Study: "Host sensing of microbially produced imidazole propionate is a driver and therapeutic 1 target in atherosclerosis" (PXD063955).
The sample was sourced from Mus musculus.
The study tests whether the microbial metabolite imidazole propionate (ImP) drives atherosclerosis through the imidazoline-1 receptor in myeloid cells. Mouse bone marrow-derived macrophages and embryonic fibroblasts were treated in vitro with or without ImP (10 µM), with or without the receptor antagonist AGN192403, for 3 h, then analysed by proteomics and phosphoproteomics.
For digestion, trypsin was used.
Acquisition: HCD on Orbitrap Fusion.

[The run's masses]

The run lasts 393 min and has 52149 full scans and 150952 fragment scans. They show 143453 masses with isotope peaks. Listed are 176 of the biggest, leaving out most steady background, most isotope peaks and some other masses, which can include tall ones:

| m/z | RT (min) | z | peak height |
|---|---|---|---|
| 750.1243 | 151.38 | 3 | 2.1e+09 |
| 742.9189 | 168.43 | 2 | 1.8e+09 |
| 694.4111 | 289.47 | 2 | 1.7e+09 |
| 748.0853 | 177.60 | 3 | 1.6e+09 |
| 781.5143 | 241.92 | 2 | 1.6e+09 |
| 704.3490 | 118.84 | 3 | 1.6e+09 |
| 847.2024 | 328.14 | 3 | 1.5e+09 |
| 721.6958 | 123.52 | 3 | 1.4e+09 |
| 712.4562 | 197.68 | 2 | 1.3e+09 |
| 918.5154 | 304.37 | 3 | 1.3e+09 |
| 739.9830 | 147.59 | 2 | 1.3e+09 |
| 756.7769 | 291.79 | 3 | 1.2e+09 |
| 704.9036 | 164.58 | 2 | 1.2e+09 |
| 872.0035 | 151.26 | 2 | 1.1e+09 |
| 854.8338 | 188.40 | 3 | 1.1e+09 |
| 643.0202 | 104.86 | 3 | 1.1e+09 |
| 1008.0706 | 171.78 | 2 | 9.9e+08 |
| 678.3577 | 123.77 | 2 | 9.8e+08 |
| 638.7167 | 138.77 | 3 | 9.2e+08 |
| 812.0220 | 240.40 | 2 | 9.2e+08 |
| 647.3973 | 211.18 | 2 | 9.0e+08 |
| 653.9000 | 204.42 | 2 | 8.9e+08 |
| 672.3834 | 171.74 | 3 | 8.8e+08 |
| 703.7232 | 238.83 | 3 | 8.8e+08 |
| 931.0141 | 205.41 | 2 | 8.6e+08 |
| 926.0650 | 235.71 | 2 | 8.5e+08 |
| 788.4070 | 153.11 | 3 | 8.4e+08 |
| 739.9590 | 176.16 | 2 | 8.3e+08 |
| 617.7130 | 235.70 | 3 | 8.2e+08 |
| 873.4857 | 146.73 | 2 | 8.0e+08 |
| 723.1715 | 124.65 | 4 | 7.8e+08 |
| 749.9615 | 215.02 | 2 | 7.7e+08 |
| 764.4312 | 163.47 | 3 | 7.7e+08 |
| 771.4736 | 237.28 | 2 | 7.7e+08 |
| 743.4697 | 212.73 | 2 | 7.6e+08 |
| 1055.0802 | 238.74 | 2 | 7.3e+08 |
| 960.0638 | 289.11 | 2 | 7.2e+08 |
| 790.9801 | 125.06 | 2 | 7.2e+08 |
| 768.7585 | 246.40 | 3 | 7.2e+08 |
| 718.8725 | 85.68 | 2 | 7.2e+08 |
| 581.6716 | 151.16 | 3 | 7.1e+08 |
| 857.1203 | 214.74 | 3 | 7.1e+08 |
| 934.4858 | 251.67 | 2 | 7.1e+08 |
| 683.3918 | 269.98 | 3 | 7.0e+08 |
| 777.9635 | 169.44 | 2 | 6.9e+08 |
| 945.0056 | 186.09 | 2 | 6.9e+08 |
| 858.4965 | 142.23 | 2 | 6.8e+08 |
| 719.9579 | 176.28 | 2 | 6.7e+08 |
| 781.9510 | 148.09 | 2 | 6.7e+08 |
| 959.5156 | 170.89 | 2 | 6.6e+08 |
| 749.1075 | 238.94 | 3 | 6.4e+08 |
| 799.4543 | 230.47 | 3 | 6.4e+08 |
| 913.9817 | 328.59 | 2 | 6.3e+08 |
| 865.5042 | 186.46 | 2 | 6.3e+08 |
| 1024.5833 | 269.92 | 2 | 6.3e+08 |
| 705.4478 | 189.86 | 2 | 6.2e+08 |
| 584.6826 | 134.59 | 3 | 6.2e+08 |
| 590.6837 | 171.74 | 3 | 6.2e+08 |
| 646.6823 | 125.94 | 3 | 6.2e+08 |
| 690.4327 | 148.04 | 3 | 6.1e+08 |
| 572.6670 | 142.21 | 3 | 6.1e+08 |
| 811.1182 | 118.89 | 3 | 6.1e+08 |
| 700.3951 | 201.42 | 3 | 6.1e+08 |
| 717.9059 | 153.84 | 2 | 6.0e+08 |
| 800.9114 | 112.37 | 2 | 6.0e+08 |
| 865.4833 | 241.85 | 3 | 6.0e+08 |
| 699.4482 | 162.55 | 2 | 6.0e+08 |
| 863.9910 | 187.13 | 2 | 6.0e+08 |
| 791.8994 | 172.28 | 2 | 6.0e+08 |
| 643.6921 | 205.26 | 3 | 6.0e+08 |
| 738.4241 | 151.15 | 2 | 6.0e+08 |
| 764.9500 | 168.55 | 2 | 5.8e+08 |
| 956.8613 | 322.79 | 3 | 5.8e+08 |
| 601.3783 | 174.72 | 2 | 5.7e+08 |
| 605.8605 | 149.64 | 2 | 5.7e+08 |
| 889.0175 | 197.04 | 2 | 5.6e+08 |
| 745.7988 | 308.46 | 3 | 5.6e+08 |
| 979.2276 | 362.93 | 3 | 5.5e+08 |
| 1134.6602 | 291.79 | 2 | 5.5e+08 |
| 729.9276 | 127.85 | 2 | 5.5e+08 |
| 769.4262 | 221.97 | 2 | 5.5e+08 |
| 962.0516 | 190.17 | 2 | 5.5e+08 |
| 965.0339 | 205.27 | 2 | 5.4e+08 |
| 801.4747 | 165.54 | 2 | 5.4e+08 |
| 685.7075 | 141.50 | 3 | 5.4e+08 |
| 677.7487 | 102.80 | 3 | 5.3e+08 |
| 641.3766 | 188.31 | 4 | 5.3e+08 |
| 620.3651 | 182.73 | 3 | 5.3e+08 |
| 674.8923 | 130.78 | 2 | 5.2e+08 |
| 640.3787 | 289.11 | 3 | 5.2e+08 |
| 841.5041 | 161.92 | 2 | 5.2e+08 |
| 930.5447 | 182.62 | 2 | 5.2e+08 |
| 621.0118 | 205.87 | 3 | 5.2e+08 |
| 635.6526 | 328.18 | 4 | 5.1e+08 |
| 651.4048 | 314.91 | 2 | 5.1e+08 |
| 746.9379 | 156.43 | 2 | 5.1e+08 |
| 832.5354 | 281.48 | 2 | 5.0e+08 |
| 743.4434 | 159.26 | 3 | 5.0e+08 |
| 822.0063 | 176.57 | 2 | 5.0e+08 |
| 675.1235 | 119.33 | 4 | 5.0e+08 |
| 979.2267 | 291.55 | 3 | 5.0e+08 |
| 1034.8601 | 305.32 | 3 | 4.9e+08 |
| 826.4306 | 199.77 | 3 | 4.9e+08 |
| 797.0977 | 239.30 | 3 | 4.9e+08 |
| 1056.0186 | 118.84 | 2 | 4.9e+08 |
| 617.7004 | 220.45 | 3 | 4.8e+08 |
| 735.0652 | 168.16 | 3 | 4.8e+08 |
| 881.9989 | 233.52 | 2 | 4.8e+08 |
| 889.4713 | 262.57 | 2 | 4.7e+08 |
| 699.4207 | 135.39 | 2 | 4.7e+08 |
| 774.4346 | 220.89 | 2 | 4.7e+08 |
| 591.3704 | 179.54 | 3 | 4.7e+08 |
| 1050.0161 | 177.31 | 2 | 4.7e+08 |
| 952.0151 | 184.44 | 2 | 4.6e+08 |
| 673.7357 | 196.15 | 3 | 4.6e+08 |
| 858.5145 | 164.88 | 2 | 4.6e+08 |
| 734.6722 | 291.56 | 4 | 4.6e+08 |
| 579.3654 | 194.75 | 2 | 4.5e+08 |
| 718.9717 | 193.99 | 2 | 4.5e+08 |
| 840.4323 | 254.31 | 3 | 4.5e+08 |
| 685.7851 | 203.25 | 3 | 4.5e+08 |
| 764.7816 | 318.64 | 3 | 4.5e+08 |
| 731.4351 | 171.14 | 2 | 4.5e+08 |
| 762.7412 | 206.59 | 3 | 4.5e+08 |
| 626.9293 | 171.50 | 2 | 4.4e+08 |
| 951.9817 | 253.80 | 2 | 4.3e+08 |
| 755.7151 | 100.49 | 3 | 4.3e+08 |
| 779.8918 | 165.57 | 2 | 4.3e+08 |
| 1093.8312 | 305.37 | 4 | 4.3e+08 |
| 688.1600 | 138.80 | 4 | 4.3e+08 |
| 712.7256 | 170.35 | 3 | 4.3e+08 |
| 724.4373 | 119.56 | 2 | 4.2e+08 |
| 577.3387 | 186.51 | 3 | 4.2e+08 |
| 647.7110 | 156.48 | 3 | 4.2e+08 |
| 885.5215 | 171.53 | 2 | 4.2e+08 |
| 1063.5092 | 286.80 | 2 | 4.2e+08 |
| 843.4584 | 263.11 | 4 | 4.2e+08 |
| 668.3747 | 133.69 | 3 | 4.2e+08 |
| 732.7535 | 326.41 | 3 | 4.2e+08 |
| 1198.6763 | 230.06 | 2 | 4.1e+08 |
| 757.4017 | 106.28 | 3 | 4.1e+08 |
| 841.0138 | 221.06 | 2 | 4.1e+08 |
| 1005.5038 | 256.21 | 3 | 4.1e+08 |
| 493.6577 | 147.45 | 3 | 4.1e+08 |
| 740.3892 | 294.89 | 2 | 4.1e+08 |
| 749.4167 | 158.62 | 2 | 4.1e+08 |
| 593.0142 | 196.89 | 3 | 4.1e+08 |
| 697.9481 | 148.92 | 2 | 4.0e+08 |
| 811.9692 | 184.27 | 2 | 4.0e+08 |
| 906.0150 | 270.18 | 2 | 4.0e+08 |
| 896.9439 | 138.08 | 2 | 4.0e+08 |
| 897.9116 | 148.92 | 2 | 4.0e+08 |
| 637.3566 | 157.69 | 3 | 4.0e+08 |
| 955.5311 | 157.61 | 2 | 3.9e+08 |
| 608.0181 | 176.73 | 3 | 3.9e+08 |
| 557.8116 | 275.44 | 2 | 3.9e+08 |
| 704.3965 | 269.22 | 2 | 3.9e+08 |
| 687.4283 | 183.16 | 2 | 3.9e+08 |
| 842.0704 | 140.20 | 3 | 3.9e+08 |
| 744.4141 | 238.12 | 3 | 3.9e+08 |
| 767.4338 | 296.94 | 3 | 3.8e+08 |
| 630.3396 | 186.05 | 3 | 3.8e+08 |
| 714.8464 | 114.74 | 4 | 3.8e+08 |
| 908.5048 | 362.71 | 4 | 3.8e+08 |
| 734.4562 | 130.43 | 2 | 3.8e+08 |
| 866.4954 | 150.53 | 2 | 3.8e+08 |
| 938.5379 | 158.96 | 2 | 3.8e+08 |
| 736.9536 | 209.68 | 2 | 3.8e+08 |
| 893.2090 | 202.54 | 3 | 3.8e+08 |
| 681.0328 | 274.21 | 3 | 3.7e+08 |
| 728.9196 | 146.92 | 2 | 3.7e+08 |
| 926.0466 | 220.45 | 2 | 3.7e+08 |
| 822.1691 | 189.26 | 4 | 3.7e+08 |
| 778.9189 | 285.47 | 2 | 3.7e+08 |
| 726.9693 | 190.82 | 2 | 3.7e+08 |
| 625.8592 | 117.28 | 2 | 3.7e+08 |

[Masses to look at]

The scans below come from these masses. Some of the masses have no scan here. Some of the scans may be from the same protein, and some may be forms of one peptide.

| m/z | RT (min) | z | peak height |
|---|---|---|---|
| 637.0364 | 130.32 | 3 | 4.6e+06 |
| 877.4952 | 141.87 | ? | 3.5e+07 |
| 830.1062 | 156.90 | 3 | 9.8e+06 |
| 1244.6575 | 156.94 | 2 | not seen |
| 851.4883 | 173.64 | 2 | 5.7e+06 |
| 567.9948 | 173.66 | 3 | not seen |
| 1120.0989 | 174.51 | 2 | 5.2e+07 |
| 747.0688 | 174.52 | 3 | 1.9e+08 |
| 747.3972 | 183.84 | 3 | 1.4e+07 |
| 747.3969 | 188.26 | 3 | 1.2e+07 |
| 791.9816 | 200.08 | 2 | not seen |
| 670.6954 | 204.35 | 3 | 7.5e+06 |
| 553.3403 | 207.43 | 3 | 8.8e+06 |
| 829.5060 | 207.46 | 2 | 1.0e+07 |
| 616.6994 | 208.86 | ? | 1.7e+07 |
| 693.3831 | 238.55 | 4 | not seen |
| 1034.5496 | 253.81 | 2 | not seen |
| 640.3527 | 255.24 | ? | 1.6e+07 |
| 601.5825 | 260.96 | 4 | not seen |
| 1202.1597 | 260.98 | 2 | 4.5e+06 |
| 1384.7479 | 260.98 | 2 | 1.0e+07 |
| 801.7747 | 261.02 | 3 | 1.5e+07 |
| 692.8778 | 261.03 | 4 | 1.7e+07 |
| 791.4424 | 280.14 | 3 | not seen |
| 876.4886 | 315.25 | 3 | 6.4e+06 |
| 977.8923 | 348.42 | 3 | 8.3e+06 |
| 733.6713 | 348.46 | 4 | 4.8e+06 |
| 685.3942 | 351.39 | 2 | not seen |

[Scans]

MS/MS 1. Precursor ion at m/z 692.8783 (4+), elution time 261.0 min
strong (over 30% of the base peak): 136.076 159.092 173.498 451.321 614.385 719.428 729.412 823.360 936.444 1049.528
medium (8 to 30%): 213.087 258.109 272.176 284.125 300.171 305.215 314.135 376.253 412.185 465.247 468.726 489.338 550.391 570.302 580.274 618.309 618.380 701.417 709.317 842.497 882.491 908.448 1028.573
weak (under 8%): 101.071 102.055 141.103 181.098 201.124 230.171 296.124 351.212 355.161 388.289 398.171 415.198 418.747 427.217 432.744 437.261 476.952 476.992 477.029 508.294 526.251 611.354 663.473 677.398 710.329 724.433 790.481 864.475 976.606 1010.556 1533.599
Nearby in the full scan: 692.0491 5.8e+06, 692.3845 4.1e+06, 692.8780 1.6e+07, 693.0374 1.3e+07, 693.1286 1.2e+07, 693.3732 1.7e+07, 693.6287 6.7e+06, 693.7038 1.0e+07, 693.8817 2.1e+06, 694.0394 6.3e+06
Proposed peptides: {"(+304.21)-AIETYQEAADLPDAPTDLVK(+304.21)": "secure, 99%"}
Fragment ions:
| m/z | ion |
|---|---|
| 101.07 | Q immonium |
| 102.06 | E immonium |
| 136.08 | Y immonium |
| 258.11 | int AAD |
| 284.13 | int PDA |
| 296.12 | int PTD-18 |
| 305.22 | intact tag |
| 314.14 | int PTD |
| 376.25 | b(1) |
| 451.32 | y(1) |
| 489.34 | b(2) |
| 550.39 | y(2) |
| 618.38 | b(3) |
| 663.47 | y(3) |
| 701.42 | b(4)-18 |
| 719.43 | b(4) |
| 864.48 | b(5)-18 |
| 882.49 | b(5) |
| 976.61 | y(6) |
| 1010.56 | b(6) |

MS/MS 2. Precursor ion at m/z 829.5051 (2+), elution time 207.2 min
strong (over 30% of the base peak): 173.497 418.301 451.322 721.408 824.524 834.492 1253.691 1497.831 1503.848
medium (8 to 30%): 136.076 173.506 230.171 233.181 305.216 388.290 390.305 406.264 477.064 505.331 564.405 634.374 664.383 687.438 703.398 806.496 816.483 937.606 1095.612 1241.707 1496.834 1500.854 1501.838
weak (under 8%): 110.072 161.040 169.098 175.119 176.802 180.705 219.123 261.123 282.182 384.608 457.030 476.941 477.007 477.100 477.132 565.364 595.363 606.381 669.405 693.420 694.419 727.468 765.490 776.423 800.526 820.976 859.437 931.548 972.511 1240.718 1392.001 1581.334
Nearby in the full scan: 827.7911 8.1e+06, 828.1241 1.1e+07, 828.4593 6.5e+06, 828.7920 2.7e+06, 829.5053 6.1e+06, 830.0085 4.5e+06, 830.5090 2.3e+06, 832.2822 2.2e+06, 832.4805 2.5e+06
Proposed peptides: {"(+304.21)-ISESIPYLK(+304.21)": "secure, 99%"}
Fragment ions:
| m/z | ion |
|---|---|
| 136.08 | Y immonium |
| 261.12 | int PY |
| 305.22 | intact tag |
| 390.31 | a(1) |
| 418.30 | b(1) |
| 451.32 | y(1) |
| 505.33 | b(2) |
| 564.41 | y(2) |
| 606.38 | a(3) |
| 634.37 | b(3) |
| 703.40 | b(4)-18 |
| 721.41 | b(4) |
| 727.47 | y(3) |
| 806.50 | a(5) |
| 816.48 | b(5)-18 |
| 824.52 | y(4) |
| 834.49 | b(5) |
| 931.55 | b(6) |
| 937.61 | y(5) |
| 1240.72 | y(8) |

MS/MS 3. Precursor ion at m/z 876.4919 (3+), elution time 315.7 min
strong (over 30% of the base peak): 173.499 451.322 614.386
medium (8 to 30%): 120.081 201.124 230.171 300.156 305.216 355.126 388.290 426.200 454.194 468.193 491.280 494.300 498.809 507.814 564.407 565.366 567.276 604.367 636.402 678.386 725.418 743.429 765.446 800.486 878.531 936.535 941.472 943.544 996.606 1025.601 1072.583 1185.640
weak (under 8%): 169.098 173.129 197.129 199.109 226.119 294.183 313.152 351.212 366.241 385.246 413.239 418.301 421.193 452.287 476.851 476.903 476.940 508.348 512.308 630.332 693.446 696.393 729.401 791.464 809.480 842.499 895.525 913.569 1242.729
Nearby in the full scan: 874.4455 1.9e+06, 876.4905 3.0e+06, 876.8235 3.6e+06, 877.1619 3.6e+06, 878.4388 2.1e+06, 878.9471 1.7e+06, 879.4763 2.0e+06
Proposed peptides: {"LGEIVTTIPTIGFNVETVEYK(+304.21)": "secure, 99%"}
Fragment ions:
| m/z | ion |
|---|---|
| 120.08 | F immonium |
| 300.16 | b(3) |
| 305.22 | intact tag |
| 385.25 | a(4) |
| 413.24 | b(4) |
| 451.32 | y(1) |
| 494.30 | b(5)-18 |
| 512.31 | b(5) |
| 614.39 | y(2) |
| 696.39 | b(7)-18 |
| 725.42 | y(3)-18 |
| 743.43 | y(3) |
| 809.48 | b(8)-18 |
| 842.50 | y(4) |
| 943.54 | y(5) |
| 1025.60 | b(10) |
| 1072.58 | y(6) |

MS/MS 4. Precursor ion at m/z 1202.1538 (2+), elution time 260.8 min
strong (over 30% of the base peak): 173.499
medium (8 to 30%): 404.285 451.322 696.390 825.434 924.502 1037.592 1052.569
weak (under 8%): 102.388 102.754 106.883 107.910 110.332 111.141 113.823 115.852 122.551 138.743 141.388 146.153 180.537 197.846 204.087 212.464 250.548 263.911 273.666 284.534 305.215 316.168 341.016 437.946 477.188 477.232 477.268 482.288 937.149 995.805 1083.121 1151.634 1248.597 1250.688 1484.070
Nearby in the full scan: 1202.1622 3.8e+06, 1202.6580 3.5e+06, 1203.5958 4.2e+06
Proposed peptides: {"(+304.21)-VYEEVLNVTPNDGFAK(+304.21)": "secure, 99%"}
Fragment ions:
| m/z | ion |
|---|---|
| 305.22 | intact tag |
| 404.29 | b(1) |
| 451.32 | y(1) |
| 696.39 | b(3) |
| 825.43 | b(4) |
| 924.50 | b(5) |
| 1037.59 | b(6) |
| 1052.57 | y(7) |
| 1151.63 | b(7) |
| 1250.69 | b(8) |

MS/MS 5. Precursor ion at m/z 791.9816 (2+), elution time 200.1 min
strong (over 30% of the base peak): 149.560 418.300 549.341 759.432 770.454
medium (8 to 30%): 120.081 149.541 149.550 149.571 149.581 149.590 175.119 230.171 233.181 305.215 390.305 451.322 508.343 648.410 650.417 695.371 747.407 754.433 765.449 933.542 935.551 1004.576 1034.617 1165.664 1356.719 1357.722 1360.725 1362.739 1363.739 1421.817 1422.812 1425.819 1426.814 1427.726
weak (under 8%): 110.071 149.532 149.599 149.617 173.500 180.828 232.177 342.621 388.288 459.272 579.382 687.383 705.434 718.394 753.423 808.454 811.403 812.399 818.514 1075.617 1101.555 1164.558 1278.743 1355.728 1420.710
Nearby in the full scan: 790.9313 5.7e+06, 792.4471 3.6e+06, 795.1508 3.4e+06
Proposed peptides: {"(+304.21)-LMVGLDAAGK(+304.21)": "secure, 99%"}
Fragment ions:
| m/z | ion |
|---|---|
| 305.22 | intact tag |
| 390.31 | a(1) |
| 418.30 | b(1) |
| 451.32 | y(1) |
| 459.27 | y(7)-18^2+ |
| 508.34 | y(2) |
| 549.34 | b(2) |
| 579.38 | y(3) |
| 648.41 | b(3) |
| 650.42 | y(4) |
| 705.43 | b(4) |
| 765.45 | y(5) |
| 818.51 | b(5) |
| 933.54 | b(6) |
| 935.55 | y(7) |
| 1004.58 | b(7) |
| 1034.62 | y(8) |
| 1075.62 | b(8) |
| 1165.66 | y(9) |

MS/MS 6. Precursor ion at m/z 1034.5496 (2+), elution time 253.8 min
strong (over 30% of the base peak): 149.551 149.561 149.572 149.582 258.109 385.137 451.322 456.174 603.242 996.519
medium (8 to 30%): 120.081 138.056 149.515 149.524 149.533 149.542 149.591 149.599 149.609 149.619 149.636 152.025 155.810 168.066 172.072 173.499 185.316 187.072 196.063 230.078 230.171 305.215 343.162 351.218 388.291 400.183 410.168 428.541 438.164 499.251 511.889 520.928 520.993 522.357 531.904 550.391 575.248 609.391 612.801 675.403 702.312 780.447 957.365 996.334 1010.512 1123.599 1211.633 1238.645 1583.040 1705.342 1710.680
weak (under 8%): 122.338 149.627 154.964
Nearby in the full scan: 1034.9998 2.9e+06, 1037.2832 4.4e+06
Proposed peptides: {"NDLGVGYLLLGDNDSAK(+304.21)": "secure, 99%"}
Fragment ions:
| m/z | ion |
|---|---|
| 230.08 | b(2) |
| 305.22 | intact tag |
| 343.16 | b(3) |
| 400.18 | b(4) |
| 451.32 | y(1) |
| 499.25 | b(5) |
| 522.36 | y(2) |
| 609.39 | y(3) |
| 702.31 | b(7)-17 |
| 1010.51 | y(7) |
| 1123.60 | y(8) |

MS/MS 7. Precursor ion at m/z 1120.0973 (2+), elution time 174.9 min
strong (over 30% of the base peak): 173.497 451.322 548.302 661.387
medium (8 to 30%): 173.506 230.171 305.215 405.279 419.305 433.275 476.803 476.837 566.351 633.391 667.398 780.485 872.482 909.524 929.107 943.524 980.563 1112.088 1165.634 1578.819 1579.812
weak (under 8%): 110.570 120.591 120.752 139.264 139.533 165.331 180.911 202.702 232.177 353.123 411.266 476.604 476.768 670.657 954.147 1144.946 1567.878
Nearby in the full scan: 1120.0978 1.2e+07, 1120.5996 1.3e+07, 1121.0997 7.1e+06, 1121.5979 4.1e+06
Proposed peptides: {"(+304.21)-QDLPNAMNAAEITDK(+304.21)": "secure, 99%"}
Fragment ions:
| m/z | ion |
|---|---|
| 305.22 | intact tag |
| 405.28 | a(1) |
| 433.28 | b(1) |
| 451.32 | y(1) |
| 548.30 | b(2) |
| 566.35 | y(2) |
| 633.39 | a(3) |
| 661.39 | b(3) |
| 667.40 | y(3) |
| 780.49 | y(4) |
| 872.48 | b(5) |
| 909.52 | y(5) |
| 943.52 | b(6) |
| 980.56 | y(6) |
| 1165.63 | y(8) |
| 1578.82 | y(12) |
| 1579.81 | y(12) iso1 |

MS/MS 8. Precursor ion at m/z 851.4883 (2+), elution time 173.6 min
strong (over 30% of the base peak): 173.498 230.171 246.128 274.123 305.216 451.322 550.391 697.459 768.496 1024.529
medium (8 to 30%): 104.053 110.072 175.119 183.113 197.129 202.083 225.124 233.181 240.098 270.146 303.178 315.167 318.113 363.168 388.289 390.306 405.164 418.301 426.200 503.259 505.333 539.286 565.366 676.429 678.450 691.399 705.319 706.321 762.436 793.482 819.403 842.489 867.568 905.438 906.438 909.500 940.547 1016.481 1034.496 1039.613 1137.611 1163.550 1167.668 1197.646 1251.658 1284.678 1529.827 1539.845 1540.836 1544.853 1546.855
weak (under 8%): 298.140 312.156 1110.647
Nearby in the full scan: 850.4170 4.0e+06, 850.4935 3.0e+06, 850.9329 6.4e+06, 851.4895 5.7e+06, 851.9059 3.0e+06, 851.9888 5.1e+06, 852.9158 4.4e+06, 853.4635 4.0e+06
Proposed peptides: {"(+304.21)-LSGEAFDINK(+304.21)": "secure, 99%"}
Fragment ions:
| m/z | ion |
|---|---|
| 305.22 | intact tag |
| 390.31 | a(1) |
| 418.30 | b(1) |
| 451.32 | y(1) |
| 505.33 | b(2) |
| 565.37 | y(2) |
| 678.45 | y(3) |
| 691.40 | b(4) |
| 762.44 | b(5) |
| 793.48 | y(4) |
| 842.49 | precursor-18^2+ |
| 909.50 | b(6) |
| 940.55 | y(5) |
| 1024.53 | b(7) |
| 1137.61 | b(8) |
| 1197.65 | y(8) |
| 1251.66 | b(9) |
| 1284.68 | y(9) |

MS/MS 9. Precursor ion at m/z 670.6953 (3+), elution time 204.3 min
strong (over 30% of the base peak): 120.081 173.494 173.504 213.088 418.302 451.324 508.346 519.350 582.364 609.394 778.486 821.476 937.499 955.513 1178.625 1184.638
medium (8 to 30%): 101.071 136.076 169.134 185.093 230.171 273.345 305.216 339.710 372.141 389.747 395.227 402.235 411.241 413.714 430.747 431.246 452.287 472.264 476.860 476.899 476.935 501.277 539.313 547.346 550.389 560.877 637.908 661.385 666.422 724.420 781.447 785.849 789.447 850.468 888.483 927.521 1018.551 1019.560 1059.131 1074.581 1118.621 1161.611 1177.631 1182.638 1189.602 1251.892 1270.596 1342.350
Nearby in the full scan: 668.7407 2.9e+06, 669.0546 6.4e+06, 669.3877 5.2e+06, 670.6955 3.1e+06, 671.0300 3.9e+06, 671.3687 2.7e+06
Proposed peptides: no peptide assigned

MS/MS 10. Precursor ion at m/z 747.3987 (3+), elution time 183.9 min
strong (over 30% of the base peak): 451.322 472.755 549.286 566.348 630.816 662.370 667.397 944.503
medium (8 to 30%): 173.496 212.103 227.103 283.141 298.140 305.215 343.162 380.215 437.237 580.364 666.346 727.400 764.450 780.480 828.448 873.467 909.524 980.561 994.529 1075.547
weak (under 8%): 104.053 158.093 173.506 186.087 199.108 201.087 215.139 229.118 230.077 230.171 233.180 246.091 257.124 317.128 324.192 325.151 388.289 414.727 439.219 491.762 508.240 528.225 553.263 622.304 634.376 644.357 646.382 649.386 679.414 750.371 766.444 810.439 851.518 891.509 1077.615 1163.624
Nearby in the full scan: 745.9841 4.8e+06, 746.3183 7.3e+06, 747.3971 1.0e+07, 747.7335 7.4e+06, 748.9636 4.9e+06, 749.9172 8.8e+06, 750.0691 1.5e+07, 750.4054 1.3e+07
Compared with scan 7, the neutral mass is about 0.99 Da heavier. Shared peaks include scan 7's y(1), y(2), y(3), y(4), y(5) and y(6). Moved by the same mass: that scan's b(2) to 549.29, b(3) to 662.37, b(5) to 873.47, b(6) to 944.50.
Proposed peptides: {"(+304.21)-Q(+0.98)DLPNAMNAAEITDK(+304.21)": "secure, 98%"}
Fragment ions:
| m/z | ion |
|---|---|
| 104.05 | M immonium |
| 158.09 | int NA-28 |
| 186.09 | int NA |
| 201.09 | int AE |
| 212.10 | int PN |
| 215.14 | int IT |
| 229.12 | int DL |
| 246.09 | int MN |
| 257.12 | int NAA |
| 283.14 | int PNA |
| 305.22 | intact tag |
| 317.13 | int NAM |
| 451.32 | y(1) |
| 528.23 | int PNAMN |
| 549.29 | b(2) |
| 566.35 | y(2) |
| 634.38 | a(3) |
| 644.36 | b(3)-18 |
| 649.39 | y(3)-18 |
| 662.37 | b(3) |
| 667.40 | y(3) |
| 780.48 | y(4) |
| 873.47 | b(5) |
| 891.51 | y(5)-18 |
| 909.52 | y(5) |
| 944.50 | b(6) |
| 980.56 | y(6) |
| 1075.55 | b(7) |

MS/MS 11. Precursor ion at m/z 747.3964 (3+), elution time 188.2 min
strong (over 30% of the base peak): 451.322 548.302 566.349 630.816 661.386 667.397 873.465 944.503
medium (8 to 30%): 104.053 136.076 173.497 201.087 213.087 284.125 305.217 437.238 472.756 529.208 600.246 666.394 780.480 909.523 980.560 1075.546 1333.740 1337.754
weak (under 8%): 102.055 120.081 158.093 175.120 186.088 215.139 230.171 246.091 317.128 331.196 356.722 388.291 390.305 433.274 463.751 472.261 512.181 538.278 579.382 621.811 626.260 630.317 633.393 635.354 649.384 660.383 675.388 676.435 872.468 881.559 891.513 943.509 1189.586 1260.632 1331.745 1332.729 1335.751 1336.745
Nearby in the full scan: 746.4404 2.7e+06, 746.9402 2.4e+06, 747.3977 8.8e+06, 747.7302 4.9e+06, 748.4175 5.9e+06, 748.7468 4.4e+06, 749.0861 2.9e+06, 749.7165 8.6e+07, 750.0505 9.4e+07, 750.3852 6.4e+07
The same precursor as scan 10, but 4 min later. A modification may sit on another residue here, which would move the fragments between the two sites. Shared peaks include that scan's b(6), b(7), y(1), y(2), y(3), y(4), y(5) and y(6).
Proposed peptides: {"(+304.21)-QDLPN(+0.98)AMNAAEITDK(+304.21)": "probable, 95%"}
Fragment ions:
| m/z | ion |
|---|---|
| 102.06 | E immonium |
| 104.05 | M immonium |
| 158.09 | int NA-28 |
| 186.09 | int NA |
| 201.09 | int AE |
| 213.09 | int PN(+0.98) |
| 215.14 | int IT |
| 246.09 | int MN |
| 284.13 | int PN(+0.98)A |
| 305.22 | intact tag |
| 317.13 | int AMN |
| 433.27 | b(1) |
| 451.32 | y(1) |
| 529.21 | int PN(+0.98)AMN |
| 548.30 | b(2) |
| 566.35 | y(2) |
| 600.25 | int PN(+0.98)AMNA |
| 633.39 | a(3) |
| 649.38 | y(3)-18 |
| 661.39 | b(3) |
| 667.40 | y(3) |
| 780.48 | y(4) |
| 873.47 | b(5) |
| 891.51 | y(5)-18 |
| 909.52 | y(5) |
| 944.50 | b(6) |
| 980.56 | y(6) |
| 1075.55 | b(7) |
| 1189.59 | b(8) |
| 1260.63 | b(9) |

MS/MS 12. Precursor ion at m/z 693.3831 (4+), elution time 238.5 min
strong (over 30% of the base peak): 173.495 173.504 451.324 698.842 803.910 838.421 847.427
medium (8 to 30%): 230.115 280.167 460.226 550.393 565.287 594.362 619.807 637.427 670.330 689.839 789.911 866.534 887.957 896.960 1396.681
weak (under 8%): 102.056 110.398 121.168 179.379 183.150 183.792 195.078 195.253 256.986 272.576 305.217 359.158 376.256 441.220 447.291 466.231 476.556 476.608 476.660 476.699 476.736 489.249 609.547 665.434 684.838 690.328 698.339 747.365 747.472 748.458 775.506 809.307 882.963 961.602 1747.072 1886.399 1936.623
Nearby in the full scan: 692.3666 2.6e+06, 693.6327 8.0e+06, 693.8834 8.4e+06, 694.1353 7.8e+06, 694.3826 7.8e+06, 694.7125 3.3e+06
Proposed peptides: {"(+304.21)-AIETYQEAADLPDAPTDLVK(+304.21) isolated at M+2": "uncertain, 40%", "(+304.21)-K(+304.21)DNLTMHMRC(+57.02)HTSVK(+304.21)": "outside chance, 10%", "something unlisted": "uncertain, 50%"}
Fragment ions (top candidate):
| m/z | ion |
|---|---|
| 102.06 | E immonium |
| 376.26 | b(1) |
| 451.32 | y(1) |
| 550.39 | y(2) |
| 1396.68 | b(10) |

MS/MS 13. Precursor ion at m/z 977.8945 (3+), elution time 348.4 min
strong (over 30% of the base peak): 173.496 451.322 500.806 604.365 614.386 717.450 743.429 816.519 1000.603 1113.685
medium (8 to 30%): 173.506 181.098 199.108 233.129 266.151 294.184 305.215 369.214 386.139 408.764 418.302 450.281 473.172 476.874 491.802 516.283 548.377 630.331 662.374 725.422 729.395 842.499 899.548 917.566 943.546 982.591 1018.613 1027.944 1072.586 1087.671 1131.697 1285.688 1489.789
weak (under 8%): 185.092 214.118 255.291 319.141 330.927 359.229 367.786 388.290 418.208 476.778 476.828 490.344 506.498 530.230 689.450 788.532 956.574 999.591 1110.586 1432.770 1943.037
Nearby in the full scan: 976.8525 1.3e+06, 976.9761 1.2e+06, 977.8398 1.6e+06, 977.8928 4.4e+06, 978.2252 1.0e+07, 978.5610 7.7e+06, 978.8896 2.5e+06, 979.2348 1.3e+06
Against scan 3, this peptide measures about 304.21 Da heavier. The peaks in common include scan 3's y(1), y(2), y(3), y(4), y(5) and y(6). Shifted by that mass: that scan's b(3) to 604.37, b(4) to 717.45, b(5) to 816.52.
Proposed peptides: {"(+304.21)-LGEIVTTIPTIGFNVETVEYK(+304.21)": "secure, 99%"}
Fragment ions:
| m/z | ion |
|---|---|
| 181.10 | int PT-18 |
| 199.11 | int PT |
| 214.12 | int NV |
| 305.22 | intact tag |
| 319.14 | int GFN |
| 369.21 | int PTIG |
| 418.21 | int GFNV |
| 418.30 | b(1) |
| 451.32 | y(1) |
| 516.28 | int PTIGF |
| 604.37 | b(3) |
| 614.39 | y(2) |
| 630.33 | int PTIGFN |
| 689.45 | a(4) |
| 717.45 | b(4) |
| 725.42 | y(3)-18 |
| 743.43 | y(3) |
| 816.52 | b(5) |
| 842.50 | y(4) |
| 899.55 | b(6)-18 |
| 917.57 | b(6) |
| 943.55 | y(5) |
| 1000.60 | b(7)-18 |
| 1018.61 | b(7) |
| 1072.59 | y(6) |
| 1113.69 | b(8)-18 |
| 1131.70 | b(8) |
| 1432.77 | y(9) |
| 1489.79 | y(10) |

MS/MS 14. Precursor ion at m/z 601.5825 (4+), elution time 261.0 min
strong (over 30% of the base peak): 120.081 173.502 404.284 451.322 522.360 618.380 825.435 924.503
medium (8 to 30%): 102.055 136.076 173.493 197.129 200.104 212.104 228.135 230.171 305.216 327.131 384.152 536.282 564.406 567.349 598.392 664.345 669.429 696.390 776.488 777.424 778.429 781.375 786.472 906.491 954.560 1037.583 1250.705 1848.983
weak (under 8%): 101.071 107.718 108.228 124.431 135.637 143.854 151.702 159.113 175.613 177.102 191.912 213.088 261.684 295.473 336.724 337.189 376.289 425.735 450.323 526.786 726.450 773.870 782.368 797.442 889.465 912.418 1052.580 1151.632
The same neutral mass as scan 4, in a different charge state and at about the same time. Recurring here: scan 4's b(3), b(4), b(5), b(6), b(7), b(8), y(1) and y(7).
Proposed peptides: {"(+304.21)-VYEEVLNVTPNDGFAK(+304.21)": "secure, 99%"}
Fragment ions:
| m/z | ion |
|---|---|
| 102.06 | E immonium |
| 120.08 | F immonium |
| 136.08 | Y immonium |
| 212.10 | int PN |
| 228.14 | int LN |
| 261.68 | y(2)^2+ |
| 305.22 | intact tag |
| 327.13 | int PND |
| 376.29 | a(1) |
| 384.15 | int PNDG |
| 404.28 | b(1) |
| 451.32 | y(1) |
| 522.36 | y(2) |
| 526.79 | y(7)^2+ |
| 567.35 | b(2) |
| 669.43 | y(3) |
| 696.39 | b(3) |
| 726.45 | y(4) |
| 797.44 | a(4) |
| 825.44 | b(4) |
| 906.49 | b(5)-18 |
| 924.50 | b(5) |
| 1037.58 | b(6) |
| 1052.58 | y(7) |
| 1151.63 | b(7) |
| 1250.71 | b(8) |

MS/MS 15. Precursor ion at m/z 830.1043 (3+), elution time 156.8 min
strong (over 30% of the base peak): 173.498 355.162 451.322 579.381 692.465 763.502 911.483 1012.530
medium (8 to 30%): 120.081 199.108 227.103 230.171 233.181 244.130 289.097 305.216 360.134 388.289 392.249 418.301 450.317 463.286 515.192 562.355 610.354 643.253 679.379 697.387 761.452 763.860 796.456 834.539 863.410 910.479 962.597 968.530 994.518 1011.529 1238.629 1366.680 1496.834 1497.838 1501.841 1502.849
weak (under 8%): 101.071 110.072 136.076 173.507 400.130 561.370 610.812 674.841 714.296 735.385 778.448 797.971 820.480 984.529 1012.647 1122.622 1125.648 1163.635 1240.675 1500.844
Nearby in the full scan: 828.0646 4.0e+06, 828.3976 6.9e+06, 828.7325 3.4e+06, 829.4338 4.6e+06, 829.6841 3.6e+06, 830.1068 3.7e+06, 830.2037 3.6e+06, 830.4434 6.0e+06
Proposed peptides: {"(+304.21)-SAFSVDTPEQC(+57.02)QAALQK(+304.21)": "secure, 99%"}
Fragment ions:
| m/z | ion |
|---|---|
| 101.07 | Q immonium |
| 120.08 | F immonium |
| 199.11 | int TP |
| 227.10 | int PE |
| 289.10 | int QC(+57.02) |
| 305.22 | intact tag |
| 355.16 | int PEQ |
| 360.13 | int C(+57.02)QA |
| 392.25 | b(1) |
| 451.32 | y(1) |
| 463.29 | b(2) |
| 515.19 | int PEQC(+57.02) |
| 561.37 | y(2)-18 |
| 562.36 | y(2)-17 |
| 579.38 | y(2) |
| 610.35 | b(3) |
| 643.25 | int PEQC(+57.02)Q |
| 679.38 | b(4)-18 |
| 692.47 | y(3) |
| 697.39 | b(4) |
| 763.50 | y(4) |
| 778.45 | b(5)-18 |
| 796.46 | b(5) |
| 834.54 | y(5) |
| 911.48 | b(6) |
| 962.60 | y(6) |
| 994.52 | b(7)-18 |
| 1012.53 | b(7) |
| 1122.62 | y(7) |
| 1238.63 | b(9) |
| 1366.68 | b(10) |

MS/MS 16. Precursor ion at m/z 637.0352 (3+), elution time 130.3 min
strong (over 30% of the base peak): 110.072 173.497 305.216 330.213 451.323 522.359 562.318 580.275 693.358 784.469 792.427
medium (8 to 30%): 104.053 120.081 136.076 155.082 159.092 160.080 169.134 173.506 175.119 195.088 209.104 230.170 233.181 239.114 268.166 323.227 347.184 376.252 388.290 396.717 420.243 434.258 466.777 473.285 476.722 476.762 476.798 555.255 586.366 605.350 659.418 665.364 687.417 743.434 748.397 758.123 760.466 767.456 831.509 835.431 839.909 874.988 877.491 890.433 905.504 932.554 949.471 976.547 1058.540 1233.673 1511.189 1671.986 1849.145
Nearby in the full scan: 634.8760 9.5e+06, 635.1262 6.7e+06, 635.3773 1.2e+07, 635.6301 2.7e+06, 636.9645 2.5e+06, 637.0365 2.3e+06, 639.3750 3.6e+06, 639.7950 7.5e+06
Proposed peptides: {"(+304.21)-DC(+57.02)LVLATATHAK(+304.21) isolated at M+1": "secure, 99%"}
Fragment ions:
| m/z | ion |
|---|---|
| 110.07 | H immonium |
| 209.10 | int HA |
| 239.11 | int TH |
| 305.22 | intact tag |
| 330.21 | y(3)^2+ |
| 420.24 | b(1) |
| 451.32 | y(1) |
| 466.78 | y(6)^2+ |
| 522.36 | y(2) |
| 580.28 | b(2) |
| 659.42 | y(3) |
| 665.36 | a(3) |
| 693.36 | b(3) |
| 743.43 | y(4)-17 |
| 760.47 | y(4) |
| 792.43 | b(4) |
| 831.51 | y(5) |
| 905.50 | b(5) |
| 932.55 | y(6) |
| 976.55 | b(6) |

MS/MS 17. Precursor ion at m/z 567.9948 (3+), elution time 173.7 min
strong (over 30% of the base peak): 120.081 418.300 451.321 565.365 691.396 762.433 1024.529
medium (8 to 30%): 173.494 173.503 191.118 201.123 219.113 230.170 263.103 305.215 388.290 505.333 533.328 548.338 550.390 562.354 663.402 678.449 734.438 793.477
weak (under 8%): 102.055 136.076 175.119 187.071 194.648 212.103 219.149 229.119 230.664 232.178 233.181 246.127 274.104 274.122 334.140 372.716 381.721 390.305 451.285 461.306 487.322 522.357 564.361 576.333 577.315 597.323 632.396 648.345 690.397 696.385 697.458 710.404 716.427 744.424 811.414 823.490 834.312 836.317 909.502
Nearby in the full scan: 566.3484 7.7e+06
The same neutral mass as scan 8, at another charge and at about the same time. Recurring here: scan 8's b(4), b(5), b(6), b(7), y(1), y(2), y(3) and y(4).
Proposed peptides: {"(+304.21)-LSGEAFDINK(+304.21)": "secure, 99%"}
Fragment ions:
| m/z | ion |
|---|---|
| 102.06 | E immonium |
| 120.08 | F immonium |
| 187.07 | int GE |
| 191.12 | int AF-28 |
| 201.12 | int DI-28 |
| 219.11 | int AF |
| 229.12 | int DI |
| 263.10 | int FD |
| 274.10 | int SGE |
| 305.22 | intact tag |
| 334.14 | int AFD |
| 390.31 | a(1) |
| 418.30 | b(1) |
| 451.32 | y(1) |
| 487.32 | b(2)-18 |
| 505.33 | b(2) |
| 548.34 | y(2)-17 |
| 562.35 | b(3) |
| 565.37 | y(2) |
| 663.40 | a(4) |
| 678.45 | y(3) |
| 691.40 | b(4) |
| 734.44 | a(5) |
| 744.42 | b(5)-18 |
| 762.43 | b(5) |
| 793.48 | y(4) |
| 909.50 | b(6) |
| 1024.53 | b(7) |

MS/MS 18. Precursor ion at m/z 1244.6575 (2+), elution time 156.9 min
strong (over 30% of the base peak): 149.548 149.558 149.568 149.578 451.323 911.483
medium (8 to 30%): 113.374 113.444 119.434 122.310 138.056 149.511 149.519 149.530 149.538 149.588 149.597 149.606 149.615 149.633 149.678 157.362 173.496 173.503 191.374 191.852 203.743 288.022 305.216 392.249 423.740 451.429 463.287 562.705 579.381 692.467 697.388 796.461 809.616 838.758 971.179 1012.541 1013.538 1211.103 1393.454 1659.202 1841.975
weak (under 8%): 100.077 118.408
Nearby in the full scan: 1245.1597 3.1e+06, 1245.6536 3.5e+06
Same neutral mass as scan 15, in a different charge state and at about the same time. The peaks in common include scan 15's b(2), b(4), b(5), b(6), b(7), y(1), y(2) and y(3).
Proposed peptides: {"(+304.21)-SAFSVDTPEQC(+57.02)QAALQK(+304.21)": "secure, 99%"}
Fragment ions:
| m/z | ion |
|---|---|
| 305.22 | intact tag |
| 392.25 | b(1) |
| 451.32 | y(1) |
| 463.29 | b(2) |
| 579.38 | y(2) |
| 692.47 | y(3) |
| 697.39 | b(4) |
| 796.46 | b(5) |
| 911.48 | b(6) |
| 1012.54 | b(7) |

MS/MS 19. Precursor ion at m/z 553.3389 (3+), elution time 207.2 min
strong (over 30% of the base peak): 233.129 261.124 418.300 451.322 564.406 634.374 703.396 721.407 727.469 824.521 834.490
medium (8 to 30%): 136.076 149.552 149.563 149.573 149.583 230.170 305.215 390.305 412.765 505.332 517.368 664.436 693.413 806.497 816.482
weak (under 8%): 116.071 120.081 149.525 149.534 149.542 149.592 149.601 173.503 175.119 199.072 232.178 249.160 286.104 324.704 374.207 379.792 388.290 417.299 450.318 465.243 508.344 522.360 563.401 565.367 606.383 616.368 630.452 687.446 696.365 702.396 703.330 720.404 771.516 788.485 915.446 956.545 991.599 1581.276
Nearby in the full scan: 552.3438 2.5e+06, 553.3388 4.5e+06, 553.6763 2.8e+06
The same neutral mass as scan 2, in a different charge state and at about the same time. The peaks in common include scan 2's b(2), b(3), b(4), b(5), y(1), y(2), y(3) and y(4).
Proposed peptides: {"(+304.21)-ISESIPYLK(+304.21)": "secure, 99%"}
Fragment ions:
| m/z | ion |
|---|---|
| 136.08 | Y immonium |
| 233.13 | int PY-28 |
| 261.12 | int PY |
| 305.22 | intact tag |
| 374.21 | int IPY |
| 390.31 | a(1) |
| 412.77 | y(4)^2+ |
| 418.30 | b(1) |
| 451.32 | y(1) |
| 505.33 | b(2) |
| 564.41 | y(2) |
| 606.38 | a(3) |
| 616.37 | b(3)-18 |
| 634.37 | b(3) |
| 693.41 | a(4) |
| 703.40 | b(4)-18 |
| 721.41 | b(4) |
| 727.47 | y(3) |
| 806.50 | a(5) |
| 816.48 | b(5)-18 |
| 824.52 | y(4) |
| 834.49 | b(5) |

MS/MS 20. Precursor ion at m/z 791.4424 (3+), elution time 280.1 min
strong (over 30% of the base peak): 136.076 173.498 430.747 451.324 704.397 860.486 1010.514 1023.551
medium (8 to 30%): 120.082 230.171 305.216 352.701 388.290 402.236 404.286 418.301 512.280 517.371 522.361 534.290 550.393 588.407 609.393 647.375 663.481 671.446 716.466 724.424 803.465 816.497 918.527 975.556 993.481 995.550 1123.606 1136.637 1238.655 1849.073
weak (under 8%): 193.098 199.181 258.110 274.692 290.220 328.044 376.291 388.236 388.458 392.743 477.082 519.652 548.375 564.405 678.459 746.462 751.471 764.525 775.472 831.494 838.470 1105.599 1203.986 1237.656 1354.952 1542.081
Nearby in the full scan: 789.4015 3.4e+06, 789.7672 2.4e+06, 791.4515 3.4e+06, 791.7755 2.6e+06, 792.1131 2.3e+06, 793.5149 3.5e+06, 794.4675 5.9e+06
Compared with scan 6, this peptide measures about 304.22 Da heavier. Shared peaks include that scan's y(1), y(2), y(3), y(7) and y(8). Moved by the same mass: scan 6's b(2) to 534.29, b(3) to 647.38, b(4) to 704.40, b(5) to 803.47.
Proposed peptides: {"(+304.21)-NDLGVGYLLLGDNDSAK(+304.21)": "probable, 90%"}
Fragment ions:
| m/z | ion |
|---|---|
| 136.08 | Y immonium |
| 305.22 | intact tag |
| 451.32 | y(1) |
| 522.36 | y(2) |
| 534.29 | b(2) |
| 609.39 | y(3) |
| 647.38 | b(3) |
| 704.40 | b(4) |
| 724.42 | y(4) |
| 775.47 | a(5) |
| 803.47 | b(5) |
| 838.47 | y(5) |
| 860.49 | b(6) |
| 993.48 | y(7)-17 |
| 995.55 | a(7) |
| 1010.51 | y(7) |
| 1023.55 | b(7) |
| 1105.60 | y(8)-18 |
| 1123.61 | y(8) |
| 1136.64 | b(8) |

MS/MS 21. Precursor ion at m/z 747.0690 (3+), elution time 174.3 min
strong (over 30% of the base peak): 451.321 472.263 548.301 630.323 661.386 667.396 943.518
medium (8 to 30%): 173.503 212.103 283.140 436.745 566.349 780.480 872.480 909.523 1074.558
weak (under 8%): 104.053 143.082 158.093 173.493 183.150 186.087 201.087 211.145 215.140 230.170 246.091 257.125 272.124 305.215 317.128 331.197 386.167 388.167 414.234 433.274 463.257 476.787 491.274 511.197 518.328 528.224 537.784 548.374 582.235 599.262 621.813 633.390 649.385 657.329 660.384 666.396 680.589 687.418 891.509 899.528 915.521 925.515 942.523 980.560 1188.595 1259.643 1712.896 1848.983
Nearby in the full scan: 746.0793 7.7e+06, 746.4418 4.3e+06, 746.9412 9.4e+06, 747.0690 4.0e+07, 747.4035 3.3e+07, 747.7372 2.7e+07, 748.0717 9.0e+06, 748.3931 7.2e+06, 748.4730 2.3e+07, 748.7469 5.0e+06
Same neutral mass as scan 7, in a different charge state. Shared peaks include scan 7's b(5), b(6), y(1), y(2), y(3), y(4), y(5) and y(6).
Proposed peptides: {"(+304.21)-QDLPNAMNAAEITDK(+304.21)": "secure, 99%"}
Fragment ions:
| m/z | ion |
|---|---|
| 104.05 | M immonium |
| 143.08 | int AA |
| 158.09 | int NA-28 |
| 183.15 | int LP-28 |
| 186.09 | int NA |
| 201.09 | int AE |
| 211.15 | int LP |
| 212.10 | int PN |
| 215.14 | int IT |
| 246.09 | int MN |
| 257.13 | int NAA |
| 272.12 | int AAE |
| 283.14 | int PNA |
| 305.22 | intact tag |
| 317.13 | int NAM |
| 386.17 | int NAAE |
| 388.17 | int AMNA |
| 433.27 | b(1) |
| 451.32 | y(1) |
| 528.22 | int PNAMN |
| 548.30 | b(2) |
| 566.35 | y(2) |
| 599.26 | int PNAMNA |
| 633.39 | a(3) |
| 649.39 | y(3)-18 |
| 661.39 | b(3) |
| 667.40 | y(3) |
| 780.48 | y(4) |
| 872.48 | b(5) |
| 891.51 | y(5)-18 |
| 909.52 | y(5) |
| 915.52 | a(6) |
| 925.52 | b(6)-18 |
| 943.52 | b(6) |
| 980.56 | y(6) |
| 1074.56 | b(7) |
| 1188.60 | b(8) |
| 1259.64 | b(9) |

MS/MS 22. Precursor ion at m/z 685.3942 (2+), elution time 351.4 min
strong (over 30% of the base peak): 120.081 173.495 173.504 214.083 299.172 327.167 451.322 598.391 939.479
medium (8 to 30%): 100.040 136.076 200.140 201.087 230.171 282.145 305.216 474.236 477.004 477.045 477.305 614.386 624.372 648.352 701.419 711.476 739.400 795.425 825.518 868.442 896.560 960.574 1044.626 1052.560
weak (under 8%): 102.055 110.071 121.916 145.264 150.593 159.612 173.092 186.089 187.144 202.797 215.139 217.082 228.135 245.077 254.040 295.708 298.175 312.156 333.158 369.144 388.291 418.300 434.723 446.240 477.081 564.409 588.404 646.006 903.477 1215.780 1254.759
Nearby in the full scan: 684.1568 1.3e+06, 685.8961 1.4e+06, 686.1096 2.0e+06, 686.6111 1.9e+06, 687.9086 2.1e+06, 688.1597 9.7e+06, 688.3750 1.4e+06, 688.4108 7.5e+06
Proposed peptides: {"(+42.01)-GNIFANLFK(+304.21)": "secure, 99%"}
Fragment ions:
| m/z | ion |
|---|---|
| 100.04 | b(1) |
| 120.08 | F immonium |
| 186.09 | a(2) |
| 200.14 | int NI-28 |
| 214.08 | b(2) |
| 228.14 | int NI |
| 299.17 | a(3) |
| 305.22 | intact tag |
| 327.17 | b(3) |
| 333.16 | int FAN |
| 446.24 | a(4) |
| 451.32 | y(1) |
| 474.24 | b(4) |
| 598.39 | y(2) |
| 711.48 | y(3) |
| 825.52 | y(4) |
| 896.56 | y(5) |

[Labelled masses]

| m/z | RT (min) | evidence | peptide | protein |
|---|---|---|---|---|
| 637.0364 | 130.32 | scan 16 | (+304.21)-DC(+57.02)LVLATATHAK(+304.21) isolated at M+1 | Gemin5 |
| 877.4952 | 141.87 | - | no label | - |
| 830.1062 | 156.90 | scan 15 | (+304.21)-SAFSVDTPEQC(+57.02)QAALQK(+304.21) | Gemin5 |
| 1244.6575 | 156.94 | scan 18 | (+304.21)-SAFSVDTPEQC(+57.02)QAALQK(+304.21) | Gemin5 |
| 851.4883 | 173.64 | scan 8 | (+304.21)-LSGEAFDINK(+304.21) | Gemin5 |
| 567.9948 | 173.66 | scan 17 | (+304.21)-LSGEAFDINK(+304.21) | Gemin5 |
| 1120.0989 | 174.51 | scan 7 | (+304.21)-QDLPNAMNAAEITDK(+304.21) | Arf1 (or a close relative) |
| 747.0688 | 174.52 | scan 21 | (+304.21)-QDLPNAMNAAEITDK(+304.21) | Arf1 (or a close relative) |
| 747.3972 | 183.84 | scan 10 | (+304.21)-Q(+0.98)DLPNAMNAAEITDK(+304.21) | Arf1 (or a close relative) |
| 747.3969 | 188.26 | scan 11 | (+304.21)-QDLPN(+0.98)AMNAAEITDK(+304.21) | Arf1 (or a close relative) |
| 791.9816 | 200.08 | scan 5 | (+304.21)-LMVGLDAAGK(+304.21) | Arf1 (or a close relative) |
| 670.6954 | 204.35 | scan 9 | no label | - |
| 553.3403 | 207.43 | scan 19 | (+304.21)-ISESIPYLK(+304.21) | Asph |
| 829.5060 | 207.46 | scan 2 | (+304.21)-ISESIPYLK(+304.21) | Asph |
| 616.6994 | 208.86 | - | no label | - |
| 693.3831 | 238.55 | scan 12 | (+304.21)-AIETYQEAADLPDAPTDLVK(+304.21) isolated at M+2 (only a guess) | Asph, if the peptide is right |
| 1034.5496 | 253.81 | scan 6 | NDLGVGYLLLGDNDSAK(+304.21) | Asph |
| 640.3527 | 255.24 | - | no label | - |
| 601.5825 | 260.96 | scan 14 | (+304.21)-VYEEVLNVTPNDGFAK(+304.21) | Asph |
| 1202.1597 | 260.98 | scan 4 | (+304.21)-VYEEVLNVTPNDGFAK(+304.21) | Asph |
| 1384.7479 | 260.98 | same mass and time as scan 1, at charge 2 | (+304.21)-AIETYQEAADLPDAPTDLVK(+304.21) | Asph |
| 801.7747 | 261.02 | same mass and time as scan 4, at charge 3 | (+304.21)-VYEEVLNVTPNDGFAK(+304.21) | Asph |
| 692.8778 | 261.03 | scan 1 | (+304.21)-AIETYQEAADLPDAPTDLVK(+304.21) | Asph |
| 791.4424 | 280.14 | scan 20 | (+304.21)-NDLGVGYLLLGDNDSAK(+304.21) | Asph |
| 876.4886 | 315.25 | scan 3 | LGEIVTTIPTIGFNVETVEYK(+304.21) | Arf1 (or a close relative) |
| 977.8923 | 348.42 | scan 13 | (+304.21)-LGEIVTTIPTIGFNVETVEYK(+304.21) | Arf1 (or a close relative) |
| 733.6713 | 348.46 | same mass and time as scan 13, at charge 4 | (+304.21)-LGEIVTTIPTIGFNVETVEYK(+304.21) | Arf1 (or a close relative) |
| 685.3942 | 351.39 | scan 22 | (+42.01)-GNIFANLFK(+304.21) | Arf1 |

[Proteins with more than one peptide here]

- Scans 1, 2, 4, 6, 14, 19 and 20: 4 peptides of Aspartyl/asparaginyl beta-hydroxylase (Asph, Q8BSY0). These scans cover residues 384-403, 441-457, 459-474 and 487-495 of its 741 residues. Scan 12 may belong here too.
- Scans 3, 5, 7, 10, 11, 13, 21 and 22: 4 peptides of ADP-ribosylation factor 1 (Arf1, P84078). These scans cover residues 2-10, 21-30, 39-59 and 128-142 of its 181 residues. 3 of the peptides could also come from a close relative.
- Scans 8, 15, 16, 17 and 18: 3 peptides of Gem-associated protein 5 (Gemin5, Q8BX17). These scans cover residues 515-524, 864-875 and 1166-1182 of its 1502 residues.